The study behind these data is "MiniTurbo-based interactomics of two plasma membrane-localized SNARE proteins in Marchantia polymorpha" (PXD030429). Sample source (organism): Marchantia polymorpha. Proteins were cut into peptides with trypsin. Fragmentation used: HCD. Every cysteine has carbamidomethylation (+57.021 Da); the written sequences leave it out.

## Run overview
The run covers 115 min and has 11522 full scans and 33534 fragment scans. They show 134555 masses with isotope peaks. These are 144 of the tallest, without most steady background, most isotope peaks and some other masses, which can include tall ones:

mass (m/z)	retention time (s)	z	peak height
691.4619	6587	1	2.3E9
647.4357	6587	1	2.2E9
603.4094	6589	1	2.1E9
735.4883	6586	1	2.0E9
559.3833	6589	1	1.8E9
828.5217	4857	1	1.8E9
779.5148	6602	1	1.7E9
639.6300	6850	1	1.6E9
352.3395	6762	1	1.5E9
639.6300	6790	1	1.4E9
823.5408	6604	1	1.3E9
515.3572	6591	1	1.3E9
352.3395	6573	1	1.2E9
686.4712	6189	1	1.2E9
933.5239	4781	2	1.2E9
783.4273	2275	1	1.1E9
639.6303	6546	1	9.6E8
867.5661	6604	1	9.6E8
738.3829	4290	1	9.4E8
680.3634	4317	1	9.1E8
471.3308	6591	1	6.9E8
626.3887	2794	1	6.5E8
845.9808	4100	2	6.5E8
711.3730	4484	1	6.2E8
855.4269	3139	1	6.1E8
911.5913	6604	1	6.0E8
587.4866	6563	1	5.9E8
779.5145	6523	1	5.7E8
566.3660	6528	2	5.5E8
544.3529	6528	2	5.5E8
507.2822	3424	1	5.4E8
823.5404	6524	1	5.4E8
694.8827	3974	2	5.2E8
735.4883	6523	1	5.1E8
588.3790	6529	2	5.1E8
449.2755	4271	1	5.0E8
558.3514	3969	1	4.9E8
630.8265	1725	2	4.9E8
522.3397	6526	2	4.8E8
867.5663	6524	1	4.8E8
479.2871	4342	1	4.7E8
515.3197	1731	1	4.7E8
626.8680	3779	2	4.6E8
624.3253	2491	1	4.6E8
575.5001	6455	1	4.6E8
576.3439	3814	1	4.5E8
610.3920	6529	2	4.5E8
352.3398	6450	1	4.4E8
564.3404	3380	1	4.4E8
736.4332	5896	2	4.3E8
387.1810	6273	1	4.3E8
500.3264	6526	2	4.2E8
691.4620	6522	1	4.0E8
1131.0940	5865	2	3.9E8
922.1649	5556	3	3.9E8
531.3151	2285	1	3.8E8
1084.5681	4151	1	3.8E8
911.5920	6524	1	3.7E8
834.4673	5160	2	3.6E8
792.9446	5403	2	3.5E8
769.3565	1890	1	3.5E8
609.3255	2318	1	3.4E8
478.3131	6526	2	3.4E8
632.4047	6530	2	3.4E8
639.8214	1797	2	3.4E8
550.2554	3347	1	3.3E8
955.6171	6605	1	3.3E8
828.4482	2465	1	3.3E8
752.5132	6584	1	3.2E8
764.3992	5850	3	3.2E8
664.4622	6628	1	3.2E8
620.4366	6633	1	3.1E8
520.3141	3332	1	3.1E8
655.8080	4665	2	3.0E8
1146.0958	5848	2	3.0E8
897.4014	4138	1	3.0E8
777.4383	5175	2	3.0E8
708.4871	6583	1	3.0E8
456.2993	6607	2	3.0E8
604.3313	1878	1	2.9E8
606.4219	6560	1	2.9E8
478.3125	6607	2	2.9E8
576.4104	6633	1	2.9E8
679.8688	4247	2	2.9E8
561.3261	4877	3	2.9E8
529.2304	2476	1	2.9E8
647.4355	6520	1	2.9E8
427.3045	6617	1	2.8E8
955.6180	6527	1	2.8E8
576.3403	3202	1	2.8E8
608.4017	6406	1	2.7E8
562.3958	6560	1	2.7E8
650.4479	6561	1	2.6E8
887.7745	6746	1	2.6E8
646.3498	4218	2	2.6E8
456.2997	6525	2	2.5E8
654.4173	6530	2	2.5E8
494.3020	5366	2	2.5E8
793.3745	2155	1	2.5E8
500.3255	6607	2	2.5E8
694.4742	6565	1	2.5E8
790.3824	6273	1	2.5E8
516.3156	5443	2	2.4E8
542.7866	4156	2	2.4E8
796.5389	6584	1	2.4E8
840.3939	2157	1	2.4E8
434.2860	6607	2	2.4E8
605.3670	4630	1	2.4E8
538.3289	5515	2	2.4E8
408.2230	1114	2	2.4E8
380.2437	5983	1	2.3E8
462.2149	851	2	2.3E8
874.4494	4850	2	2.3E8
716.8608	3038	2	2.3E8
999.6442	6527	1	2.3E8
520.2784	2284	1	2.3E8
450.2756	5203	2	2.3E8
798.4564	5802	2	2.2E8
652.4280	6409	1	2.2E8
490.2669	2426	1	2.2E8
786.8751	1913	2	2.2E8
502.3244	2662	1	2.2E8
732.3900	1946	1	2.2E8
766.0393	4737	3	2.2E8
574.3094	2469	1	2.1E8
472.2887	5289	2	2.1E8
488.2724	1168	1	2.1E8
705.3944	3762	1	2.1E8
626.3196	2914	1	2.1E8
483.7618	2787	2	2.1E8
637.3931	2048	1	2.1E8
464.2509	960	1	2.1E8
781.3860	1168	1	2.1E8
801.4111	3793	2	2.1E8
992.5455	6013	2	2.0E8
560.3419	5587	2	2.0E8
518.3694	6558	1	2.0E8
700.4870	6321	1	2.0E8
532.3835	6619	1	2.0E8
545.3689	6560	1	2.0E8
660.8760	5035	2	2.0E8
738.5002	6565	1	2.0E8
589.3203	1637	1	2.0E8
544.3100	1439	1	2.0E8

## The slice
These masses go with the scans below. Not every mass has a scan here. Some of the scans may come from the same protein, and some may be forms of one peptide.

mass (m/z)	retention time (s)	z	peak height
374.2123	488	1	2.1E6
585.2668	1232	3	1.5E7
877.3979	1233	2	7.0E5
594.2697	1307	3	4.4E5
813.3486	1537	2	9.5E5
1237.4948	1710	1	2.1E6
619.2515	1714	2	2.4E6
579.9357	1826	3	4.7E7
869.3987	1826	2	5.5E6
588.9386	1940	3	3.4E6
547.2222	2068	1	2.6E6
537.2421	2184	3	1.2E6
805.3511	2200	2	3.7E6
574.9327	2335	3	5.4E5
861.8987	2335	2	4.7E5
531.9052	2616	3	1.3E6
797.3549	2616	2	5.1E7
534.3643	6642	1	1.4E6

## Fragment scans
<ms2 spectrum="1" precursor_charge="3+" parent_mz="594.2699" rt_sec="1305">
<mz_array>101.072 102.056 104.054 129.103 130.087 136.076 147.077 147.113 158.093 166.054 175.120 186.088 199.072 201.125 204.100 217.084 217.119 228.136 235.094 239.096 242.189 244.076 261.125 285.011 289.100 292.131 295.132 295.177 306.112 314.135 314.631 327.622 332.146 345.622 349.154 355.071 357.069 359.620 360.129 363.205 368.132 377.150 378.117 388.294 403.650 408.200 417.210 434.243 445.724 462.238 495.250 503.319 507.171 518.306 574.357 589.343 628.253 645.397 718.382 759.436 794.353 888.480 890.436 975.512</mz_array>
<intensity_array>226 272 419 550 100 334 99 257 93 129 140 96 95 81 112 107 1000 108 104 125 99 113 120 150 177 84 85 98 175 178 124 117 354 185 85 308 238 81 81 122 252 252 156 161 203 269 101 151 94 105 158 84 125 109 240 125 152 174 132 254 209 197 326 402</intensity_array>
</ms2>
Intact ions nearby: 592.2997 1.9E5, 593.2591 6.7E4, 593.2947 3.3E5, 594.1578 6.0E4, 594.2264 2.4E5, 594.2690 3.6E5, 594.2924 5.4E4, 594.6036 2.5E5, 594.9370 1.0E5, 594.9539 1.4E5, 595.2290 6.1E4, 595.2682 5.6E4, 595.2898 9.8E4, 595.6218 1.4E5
Fragment annotation: 129.103 y1-H2O | 104.054 immonium M | 975.512 y9 | 102.056 immonium E | 147.113 y1 | 759.436 y7 | 574.357 y5 | 888.480 y8 | 289.100 b2 | 645.397 y6 | 388.294 y3 | 507.171 b4 | 130.087 y1-NH3 | 503.319 y4 | 360.129 b3
Top candidate: [Carbamyl]-MNAM[Oxidation]NNASENAADLKK (prob. 0.85) / none of these (prob. 0.15)

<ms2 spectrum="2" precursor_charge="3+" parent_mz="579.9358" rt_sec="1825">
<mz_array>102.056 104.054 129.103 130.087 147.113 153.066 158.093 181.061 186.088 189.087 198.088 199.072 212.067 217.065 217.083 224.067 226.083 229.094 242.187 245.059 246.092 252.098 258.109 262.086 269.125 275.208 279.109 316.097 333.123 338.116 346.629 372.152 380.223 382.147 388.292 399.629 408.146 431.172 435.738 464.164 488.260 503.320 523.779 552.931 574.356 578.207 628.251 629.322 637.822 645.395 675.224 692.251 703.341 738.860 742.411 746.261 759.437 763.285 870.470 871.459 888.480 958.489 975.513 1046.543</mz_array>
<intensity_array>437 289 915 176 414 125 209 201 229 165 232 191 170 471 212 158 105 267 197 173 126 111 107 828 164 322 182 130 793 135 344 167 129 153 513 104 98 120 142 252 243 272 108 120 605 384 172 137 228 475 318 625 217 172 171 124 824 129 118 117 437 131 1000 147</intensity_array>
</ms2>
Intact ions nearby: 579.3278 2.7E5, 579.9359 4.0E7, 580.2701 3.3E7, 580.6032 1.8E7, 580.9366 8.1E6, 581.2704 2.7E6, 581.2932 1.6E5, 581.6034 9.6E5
Relative to scan 1, the neutral mass is about 43.00 Da lighter. Recurring here: scan 1's y1, y3, y4, y5, y6, y7, y8 and y9. Shifted by that mass: that scan's b4 to 464.164.
Fragment annotation: 975.513 y9 | 129.103 y1-H2O | 262.086 b2 | 759.437 y7 | 333.123 b3 | 692.251 b6 | 574.356 y5 | 388.292 y3 | 645.395 y6 | 888.480 y8 | 102.056 immonium E | 147.113 y1 | 578.207 b5 | 275.208 y2 | 675.224 b6-NH3 | 104.054 immonium M | 503.320 y4 | 229.094 int(NN) | 464.164 b4 | 488.260 y9^2 | 198.088 b2-CH4SO | 186.088 int(NA) | 637.822 y12^2 | 703.341 y13^2 | 217.083 int(SE) | 158.093 int(NA-CO) | 242.187 int(LK) | 199.072 int(SE-H2O) | 130.087 y1-NH3 | 245.059 b2-NH3 | 628.251 b6-CH4SO | 738.860 y14^2 | 742.411 y7-NH3 | 372.152 int(NAAD) | 189.087 int(SE-CO) | 269.125 b3-CH4SO | 1046.543 y10 | 435.738 y8-H2O^2 | 958.489 y9-NH3 | 316.097 b3-NH3 | 380.223 y7^2 | 763.285 b7 | 246.092 int(MN) | 746.261 b7-NH3 | 431.172 int(NAMN) | 870.470 y8-H2O | 871.459 y8-NH3 | 523.779 y10^2 | 258.109 int(AAD)
Top candidate: M[Oxidation]NAMNNASENAADLKK (prob. 0.99)

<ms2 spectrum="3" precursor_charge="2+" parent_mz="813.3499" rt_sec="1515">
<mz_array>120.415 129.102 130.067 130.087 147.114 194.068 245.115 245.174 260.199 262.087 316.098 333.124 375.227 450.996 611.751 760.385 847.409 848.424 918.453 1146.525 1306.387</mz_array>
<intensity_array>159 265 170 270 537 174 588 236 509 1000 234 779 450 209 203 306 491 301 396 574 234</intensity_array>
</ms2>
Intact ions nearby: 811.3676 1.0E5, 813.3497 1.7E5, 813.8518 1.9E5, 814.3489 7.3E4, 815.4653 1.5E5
Compared with scan 2, the neutral mass is about 112.10 Da lighter. Shared peaks include scan 2's b2, b3 and y1.
Fragment annotation: 262.087 b2 | 333.124 b3 | 1146.525 y11 | 147.114 y1 | 260.199 y2 | 847.409 y8 | 375.227 y3 | 918.453 y9 | 760.385 y7 | 130.087 y1-NH3 | 129.102 y1-H2O | 316.098 b3-NH3
Top candidate: M[Oxidation]NAM[Oxidation]NNASENAADLK (prob. 0.99)

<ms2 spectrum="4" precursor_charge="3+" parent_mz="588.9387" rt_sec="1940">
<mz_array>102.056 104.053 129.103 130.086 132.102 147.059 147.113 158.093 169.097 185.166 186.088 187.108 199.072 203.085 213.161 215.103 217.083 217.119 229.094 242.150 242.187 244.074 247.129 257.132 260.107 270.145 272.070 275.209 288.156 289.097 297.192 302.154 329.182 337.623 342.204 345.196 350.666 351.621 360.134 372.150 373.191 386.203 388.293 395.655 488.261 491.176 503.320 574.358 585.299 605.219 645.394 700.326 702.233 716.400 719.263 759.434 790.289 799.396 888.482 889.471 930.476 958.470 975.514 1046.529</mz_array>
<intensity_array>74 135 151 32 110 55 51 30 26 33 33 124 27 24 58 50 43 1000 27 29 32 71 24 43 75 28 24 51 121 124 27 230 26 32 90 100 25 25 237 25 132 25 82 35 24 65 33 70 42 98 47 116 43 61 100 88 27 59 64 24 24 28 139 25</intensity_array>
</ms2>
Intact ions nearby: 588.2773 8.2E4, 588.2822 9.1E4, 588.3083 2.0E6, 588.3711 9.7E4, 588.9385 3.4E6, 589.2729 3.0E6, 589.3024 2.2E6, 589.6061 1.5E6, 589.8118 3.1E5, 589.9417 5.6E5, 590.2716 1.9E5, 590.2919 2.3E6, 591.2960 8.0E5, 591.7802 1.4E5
Compared with scan 1, this peptide measures about 15.99 Da lighter. The peaks in common include scan 1's y1, y3, y4, y5, y6, y7, y8 and y9. Shifted by that mass: that scan's b4 to 491.176.
Fragment annotation: 360.134 b3 | 129.103 y1-H2O | 975.514 y9 | 104.053 immonium M | 289.097 b2 | 719.263 b6 | 605.219 b5 | 759.434 y7 | 388.293 y3 | 102.056 immonium E | 574.358 y5 | 491.176 b4 | 888.482 y8 | 147.059 a1 | 275.209 y2 | 147.113 y1 | 645.394 y6 | 702.233 b6-NH3 | 503.320 y4 | 130.086 y1-NH3 | 372.150 int(NAAD) | 488.261 y9^2 | 272.070 b2-NH3
Top candidate: [Carbamyl]-MNAMNNASENAADLKK (prob. 0.85) / none of these (prob. 0.15)

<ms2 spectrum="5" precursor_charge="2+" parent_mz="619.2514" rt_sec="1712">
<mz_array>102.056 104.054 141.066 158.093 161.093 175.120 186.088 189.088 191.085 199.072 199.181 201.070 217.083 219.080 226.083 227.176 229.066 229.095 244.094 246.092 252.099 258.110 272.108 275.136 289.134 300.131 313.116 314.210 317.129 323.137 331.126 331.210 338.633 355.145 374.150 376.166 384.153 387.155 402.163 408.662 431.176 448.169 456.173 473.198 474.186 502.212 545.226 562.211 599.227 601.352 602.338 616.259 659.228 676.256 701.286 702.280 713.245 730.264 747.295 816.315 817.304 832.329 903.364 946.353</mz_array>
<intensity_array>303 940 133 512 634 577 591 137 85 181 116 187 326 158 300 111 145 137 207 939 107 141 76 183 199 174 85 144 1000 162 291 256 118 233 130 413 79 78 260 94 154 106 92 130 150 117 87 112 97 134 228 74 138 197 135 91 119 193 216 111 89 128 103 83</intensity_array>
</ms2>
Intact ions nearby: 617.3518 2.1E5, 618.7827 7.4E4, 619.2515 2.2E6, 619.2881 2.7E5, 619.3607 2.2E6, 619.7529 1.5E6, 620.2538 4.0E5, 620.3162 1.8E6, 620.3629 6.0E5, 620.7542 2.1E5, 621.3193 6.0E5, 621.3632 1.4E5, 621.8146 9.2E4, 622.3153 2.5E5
Fragment annotation: 317.129 b3 | 104.054 immonium M | 246.092 b2 | 161.093 y2 | 186.088 int(NA) | 158.093 int(NA-CO) | 217.083 int(SE) | 102.056 immonium E | 226.083 int(EN-H2O) | 331.126 int(SEN) | 402.163 int(NASE) | 747.295 b7 | 244.094 int(EN) | 289.134 a3 | 676.256 b6 | 730.264 b7-NH3 | 275.136 y3 | 199.072 int(SE-H2O) | 300.131 int(NNA) | 474.186 y5-NH3 | 229.066 b2-NH3 | 258.110 y3-NH3 | 659.228 b6-NH3 | 229.095 int(NN) | 189.088 int(SE-CO) | 473.198 y5-H2O | 562.211 b5 | 816.315 b8-H2O | 448.169 b4 | 903.364 y9-H2O | 817.304 b8-NH3 | 545.226 y6-NH3 | 313.116 int(SEN-H2O) | 387.155 y4-NH3
Top candidate: MNAMNNASENAA (prob. 0.99)

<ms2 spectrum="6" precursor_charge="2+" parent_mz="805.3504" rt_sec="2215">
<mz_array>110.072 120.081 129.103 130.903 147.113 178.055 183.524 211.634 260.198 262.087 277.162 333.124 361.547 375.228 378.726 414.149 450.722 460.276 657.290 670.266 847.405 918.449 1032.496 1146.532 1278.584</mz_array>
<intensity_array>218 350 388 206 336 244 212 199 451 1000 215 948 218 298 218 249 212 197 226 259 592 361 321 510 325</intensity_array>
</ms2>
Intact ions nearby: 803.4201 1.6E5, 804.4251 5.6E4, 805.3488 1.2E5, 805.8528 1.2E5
Compared with scan 3, the neutral mass is about 16.00 Da lighter. Recurring here: that scan's b2, b3, y1, y2, y3, y8, y9 and y11.
Fragment annotation: 262.087 b2 | 333.124 b3 | 847.405 y8 | 1146.532 y11 | 260.198 y2 | 129.103 y1-H2O | 918.449 y9 | 147.113 y1 | 1032.496 y10 | 375.228 y3 | 450.722 y9-H2O^2
Top candidate: M[Oxidation]NAMNNASENAADLK (prob. 0.99)

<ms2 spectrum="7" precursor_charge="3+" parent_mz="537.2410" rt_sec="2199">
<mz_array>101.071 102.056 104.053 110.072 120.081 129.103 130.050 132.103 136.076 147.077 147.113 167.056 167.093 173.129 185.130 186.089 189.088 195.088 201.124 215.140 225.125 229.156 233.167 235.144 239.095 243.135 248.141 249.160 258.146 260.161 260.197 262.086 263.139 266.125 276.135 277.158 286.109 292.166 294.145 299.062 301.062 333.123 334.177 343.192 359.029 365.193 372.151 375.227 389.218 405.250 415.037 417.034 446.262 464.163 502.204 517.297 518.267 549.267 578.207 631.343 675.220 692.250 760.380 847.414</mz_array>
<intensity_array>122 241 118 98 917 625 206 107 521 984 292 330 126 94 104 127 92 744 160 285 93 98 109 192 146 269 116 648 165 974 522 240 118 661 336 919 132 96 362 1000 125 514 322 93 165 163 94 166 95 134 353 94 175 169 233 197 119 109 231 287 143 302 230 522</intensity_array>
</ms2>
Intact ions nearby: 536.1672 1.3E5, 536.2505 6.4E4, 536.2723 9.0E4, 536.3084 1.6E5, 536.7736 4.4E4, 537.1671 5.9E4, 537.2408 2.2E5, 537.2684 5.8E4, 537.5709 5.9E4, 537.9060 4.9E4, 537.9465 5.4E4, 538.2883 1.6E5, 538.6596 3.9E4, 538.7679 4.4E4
The same neutral mass as scan 6, at another charge and at about the same time. Recurring here: scan 6's b2, b3, y1, y2, y3 and y8.
Fragment annotation: 129.103 y1-H2O | 847.414 y8 | 260.197 y2 | 333.123 b3 | 692.250 b6 | 147.113 y1 | 631.343 y6 | 102.056 immonium E | 262.086 b2 | 578.207 b5 | 760.380 y7 | 517.297 y5 | 446.262 y4 | 464.163 b4 | 375.227 y3 | 675.220 b6-NH3 | 104.053 immonium M | 372.151 int(NAAD)
Top candidate: M[Oxidation]NAMNNASENAADLK (prob. 0.90)

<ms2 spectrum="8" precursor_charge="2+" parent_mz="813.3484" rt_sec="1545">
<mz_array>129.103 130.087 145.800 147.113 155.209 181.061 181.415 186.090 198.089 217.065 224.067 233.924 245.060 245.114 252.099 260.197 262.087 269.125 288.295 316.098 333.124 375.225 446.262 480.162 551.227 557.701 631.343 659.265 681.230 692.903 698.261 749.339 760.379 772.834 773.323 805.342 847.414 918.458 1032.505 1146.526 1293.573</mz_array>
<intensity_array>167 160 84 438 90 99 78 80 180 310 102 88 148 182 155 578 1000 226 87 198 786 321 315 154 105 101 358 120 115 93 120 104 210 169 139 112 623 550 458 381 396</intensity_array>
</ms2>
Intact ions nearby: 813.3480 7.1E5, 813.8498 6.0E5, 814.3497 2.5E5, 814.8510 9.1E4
Same precursor as scan 3. The peaks in common include scan 3's b3, y1, y2, y3, y7, y8, y9 and y11.
Fragment annotation: 262.087 b2 | 333.124 b3 | 847.414 y8 | 260.197 y2 | 918.458 y9 | 1032.505 y10 | 147.113 y1 | 1293.573 y12 | 1146.526 y11 | 631.343 y6 | 375.225 y3 | 446.262 y4 | 269.125 b3-CH4SO | 760.379 y7 | 316.098 b3-NH3 | 198.089 b2-CH4SO | 129.103 y1-H2O | 130.087 y1-NH3 | 480.162 b4 | 245.060 b2-NH3
Top candidate: M[Oxidation]NAM[Oxidation]NNASENAADLK (prob. 0.99)

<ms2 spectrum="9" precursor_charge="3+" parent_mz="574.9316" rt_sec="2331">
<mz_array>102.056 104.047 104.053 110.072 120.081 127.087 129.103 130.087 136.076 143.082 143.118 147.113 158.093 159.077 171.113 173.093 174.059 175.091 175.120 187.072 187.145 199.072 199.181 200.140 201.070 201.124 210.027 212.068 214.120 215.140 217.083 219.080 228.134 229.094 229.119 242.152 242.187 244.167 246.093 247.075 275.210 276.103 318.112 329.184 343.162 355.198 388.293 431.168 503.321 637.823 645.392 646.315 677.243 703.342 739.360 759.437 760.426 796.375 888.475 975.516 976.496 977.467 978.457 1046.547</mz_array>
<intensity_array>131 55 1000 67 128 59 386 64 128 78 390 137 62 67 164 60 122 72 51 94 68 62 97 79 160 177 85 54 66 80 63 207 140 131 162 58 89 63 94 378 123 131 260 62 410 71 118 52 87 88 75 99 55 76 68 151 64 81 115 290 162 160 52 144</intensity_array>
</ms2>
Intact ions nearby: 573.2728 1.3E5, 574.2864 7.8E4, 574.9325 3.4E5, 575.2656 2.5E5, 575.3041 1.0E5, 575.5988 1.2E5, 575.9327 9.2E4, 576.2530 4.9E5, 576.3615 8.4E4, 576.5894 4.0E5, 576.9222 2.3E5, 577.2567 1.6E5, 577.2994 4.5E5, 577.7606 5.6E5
Compared with scan 2, this peptide measures about 15.01 Da lighter. Recurring here: scan 2's y4, y6, y7, y8, y9, y10, y12^2 and y13^2. Shifted by that mass: scan 2's b2 to 247.075, b3 to 318.112, b6 to 677.243.
Fragment annotation: 104.053 immonium M | 129.103 y1-H2O | 247.075 b2 | 975.516 y9 | 318.112 b3 | 219.080 a2 | 201.124 int(DL-CO) | 229.119 int(DL) | 759.437 y7 | 1046.547 y10 | 147.113 y1 | 102.056 immonium E | 229.094 int(NN) | 275.210 y2 | 388.293 y3 | 888.475 y8 | 246.093 int(MN) | 187.072 int(N[Deamidated]A) | 242.187 int(LK) | 637.823 y12^2 | 503.321 y4 | 796.375 y15^2 | 143.082 int(AA) | 703.342 y13^2 | 645.392 y6 | 159.077 int(AS) | 130.087 y1-NH3 | 217.083 int(SE) | 199.072 int(SE-H2O) | 677.243 b6
Top candidate: MN[Deamidated]AMNNASENAADLKK (prob. 0.98)

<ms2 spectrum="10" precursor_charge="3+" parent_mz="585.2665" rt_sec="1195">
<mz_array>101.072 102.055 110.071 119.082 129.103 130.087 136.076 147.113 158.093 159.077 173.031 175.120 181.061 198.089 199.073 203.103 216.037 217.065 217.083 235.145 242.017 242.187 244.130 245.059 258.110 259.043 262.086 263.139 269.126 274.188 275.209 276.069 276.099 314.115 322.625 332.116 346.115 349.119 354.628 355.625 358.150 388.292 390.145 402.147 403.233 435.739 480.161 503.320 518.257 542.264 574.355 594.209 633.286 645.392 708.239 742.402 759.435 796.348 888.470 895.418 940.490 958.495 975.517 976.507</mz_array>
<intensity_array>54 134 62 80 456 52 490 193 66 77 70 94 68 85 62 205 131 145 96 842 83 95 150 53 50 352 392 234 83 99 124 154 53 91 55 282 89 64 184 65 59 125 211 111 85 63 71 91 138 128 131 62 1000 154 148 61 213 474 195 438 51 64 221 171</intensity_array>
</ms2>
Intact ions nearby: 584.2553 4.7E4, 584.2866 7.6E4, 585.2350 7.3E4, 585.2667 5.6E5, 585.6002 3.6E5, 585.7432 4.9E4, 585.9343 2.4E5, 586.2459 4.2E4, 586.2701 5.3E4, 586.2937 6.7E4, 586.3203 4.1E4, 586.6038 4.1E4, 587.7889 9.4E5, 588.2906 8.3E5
Against scan 2, the neutral mass is about 15.99 Da heavier. Recurring here: scan 2's y2, y3, y4, y5, y6, y7, y8 and y9. Shifted by that mass: scan 2's b4 to 480.161, b5 to 594.209, b6 to 708.239.
Fragment annotation: 129.103 y1-H2O | 262.086 b2 | 975.517 y9 | 759.435 y7 | 888.470 y8 | 147.113 y1 | 645.392 y6 | 708.239 b6 | 102.055 immonium E | 574.355 y5 | 388.292 y3 | 275.209 y2 | 503.320 y4 | 198.089 b2-CH4SO | 269.126 b3-CH4SO | 480.161 b4 | 958.495 y9-NH3 | 435.739 y8-H2O^2 | 594.209 b5 | 742.402 y7-NH3 | 245.059 b2-NH3 | 130.087 y1-NH3 | 258.110 int(AAD)
Top candidate: M[Oxidation]NAM[Oxidation]NNASENAADLKK (prob. 0.99)

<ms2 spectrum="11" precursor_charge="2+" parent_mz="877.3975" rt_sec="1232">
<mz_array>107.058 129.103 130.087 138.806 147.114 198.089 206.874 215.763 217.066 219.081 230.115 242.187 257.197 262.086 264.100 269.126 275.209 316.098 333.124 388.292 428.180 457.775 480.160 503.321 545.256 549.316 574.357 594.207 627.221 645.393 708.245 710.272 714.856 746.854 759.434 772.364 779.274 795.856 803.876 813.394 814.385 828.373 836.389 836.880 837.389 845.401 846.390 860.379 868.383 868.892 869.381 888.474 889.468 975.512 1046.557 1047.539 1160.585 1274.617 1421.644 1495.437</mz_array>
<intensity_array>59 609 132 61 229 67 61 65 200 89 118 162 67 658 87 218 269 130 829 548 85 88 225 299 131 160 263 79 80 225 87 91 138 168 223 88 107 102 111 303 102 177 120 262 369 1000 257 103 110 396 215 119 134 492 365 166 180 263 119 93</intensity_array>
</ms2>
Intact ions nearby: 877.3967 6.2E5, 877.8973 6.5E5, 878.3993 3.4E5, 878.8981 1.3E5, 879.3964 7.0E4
Same neutral mass as scan 10, at another charge. The peaks in common include that scan's y2, y3, y4, y5, y6, y7, y8 and y9.
Fragment annotation: 845.401 prec-CH4SO^2 | 333.124 b3 | 262.086 b2 | 129.103 y1-H2O | 388.292 y3 | 975.512 y9 | 868.892 prec-NH3^2 | 1046.557 y10 | 503.321 y4 | 275.209 y2 | 1274.617 y12 | 574.357 y5 | 147.114 y1 | 480.160 b4 | 645.393 y6 | 759.434 y7 | 269.126 b3-CH4SO | 1160.585 y11 | 746.854 y14^2 | 242.187 int(LK) | 714.856 y14-CH4SO^2 | 130.087 y1-NH3 | 316.098 b3-NH3 | 1421.644 y13 | 888.474 y8 | 803.876 y15^2 | 868.383 prec-H2O^2 | 779.274 b7 | 219.081 int(AM[Oxidation]) | 708.245 b6 | 594.207 b5 | 198.089 b2-CH4SO | 257.197 y2-H2O
Top candidate: M[Oxidation]NAM[Oxidation]NNASENAADLKK (prob. 0.99)

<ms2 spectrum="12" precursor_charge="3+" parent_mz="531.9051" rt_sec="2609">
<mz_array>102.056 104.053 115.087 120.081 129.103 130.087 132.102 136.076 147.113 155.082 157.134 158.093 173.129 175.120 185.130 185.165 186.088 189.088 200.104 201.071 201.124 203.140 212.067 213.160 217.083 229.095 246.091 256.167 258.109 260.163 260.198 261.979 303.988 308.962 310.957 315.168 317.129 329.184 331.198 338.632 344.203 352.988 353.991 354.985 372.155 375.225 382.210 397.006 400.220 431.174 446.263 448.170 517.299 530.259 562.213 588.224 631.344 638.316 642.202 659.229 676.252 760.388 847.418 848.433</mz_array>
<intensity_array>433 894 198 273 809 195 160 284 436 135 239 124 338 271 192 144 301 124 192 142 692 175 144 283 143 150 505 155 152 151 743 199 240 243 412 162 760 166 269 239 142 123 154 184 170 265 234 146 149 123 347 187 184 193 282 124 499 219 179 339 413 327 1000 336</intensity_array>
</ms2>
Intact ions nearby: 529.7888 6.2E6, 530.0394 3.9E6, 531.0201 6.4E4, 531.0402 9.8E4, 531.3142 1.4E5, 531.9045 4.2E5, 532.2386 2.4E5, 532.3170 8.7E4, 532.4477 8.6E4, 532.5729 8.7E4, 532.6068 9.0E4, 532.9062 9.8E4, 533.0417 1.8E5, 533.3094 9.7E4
Compared with scan 6, the neutral mass is about 15.99 Da lighter. The peaks in common include scan 6's y1, y2, y3 and y8. Shifted by that mass: that scan's b2 to 246.091, b3 to 317.129.
Fragment annotation: 847.418 y8 | 104.053 immonium M | 129.103 y1-H2O | 317.129 b3 | 260.198 y2 | 246.091 b2 | 631.344 y6 | 147.113 y1 | 102.056 immonium E | 676.252 b6 | 446.263 y4 | 659.229 b6-NH3 | 760.388 y7 | 186.088 int(NA) | 562.213 b5 | 375.225 y3 | 130.087 y1-NH3 | 448.170 b4 | 517.299 y5 | 372.155 int(NAAD) | 258.109 int(AAD) | 229.095 int(NN) | 217.083 int(SE) | 189.088 int(SE-CO) | 158.093 int(NA-CO) | 431.174 int(NAMN)
Top candidate: MNAMNNASENAADLK (prob. 0.99)

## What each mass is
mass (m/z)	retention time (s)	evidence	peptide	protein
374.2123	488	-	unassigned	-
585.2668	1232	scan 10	M[Oxidation]NAM[Oxidation]NNASENAADLKK	F-ATPase gamma subunit (A0AAF6BK76)
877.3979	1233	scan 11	M[Oxidation]NAM[Oxidation]NNASENAADLKK	F-ATPase gamma subunit (A0AAF6BK76)
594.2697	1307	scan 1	[Carbamyl]-MNAM[Oxidation]NNASENAADLKK	F-ATPase gamma subunit (A0AAF6BK76)
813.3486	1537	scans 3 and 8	M[Oxidation]NAM[Oxidation]NNASENAADLK	F-ATPase gamma subunit (A0AAF6BK76)
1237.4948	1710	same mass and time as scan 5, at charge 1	MNAMNNASENAA	F-ATPase gamma subunit (A0AAF6BK76)
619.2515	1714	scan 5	MNAMNNASENAA	F-ATPase gamma subunit (A0AAF6BK76)
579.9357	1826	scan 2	M[Oxidation]NAMNNASENAADLKK	F-ATPase gamma subunit (A0AAF6BK76)
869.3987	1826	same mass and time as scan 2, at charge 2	M[Oxidation]NAMNNASENAADLKK	F-ATPase gamma subunit (A0AAF6BK76)
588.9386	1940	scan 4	[Carbamyl]-MNAMNNASENAADLKK	F-ATPase gamma subunit (A0AAF6BK76)
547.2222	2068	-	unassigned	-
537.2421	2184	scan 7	M[Oxidation]NAMNNASENAADLK	F-ATPase gamma subunit (A0AAF6BK76)
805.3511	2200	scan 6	M[Oxidation]NAMNNASENAADLK	F-ATPase gamma subunit (A0AAF6BK76)
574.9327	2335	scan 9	MN[Deamidated]AMNNASENAADLKK	F-ATPase gamma subunit (A0AAF6BK76)
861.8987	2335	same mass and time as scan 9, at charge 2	MN[Deamidated]AMNNASENAADLKK	F-ATPase gamma subunit (A0AAF6BK76)
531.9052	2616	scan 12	MNAMNNASENAADLK	F-ATPase gamma subunit (A0AAF6BK76)
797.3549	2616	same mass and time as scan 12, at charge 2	MNAMNNASENAADLK	F-ATPase gamma subunit (A0AAF6BK76)
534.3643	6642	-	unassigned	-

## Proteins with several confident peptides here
- Scans 1, 2, 3, 4, 5, 6, 7, 8, 9, 10, 11 and 12: 3 peptides of F-ATPase gamma subunit (Mp_5g19870, A0AAF6BK76). These scans cover residues 340-355 of its 384 residues.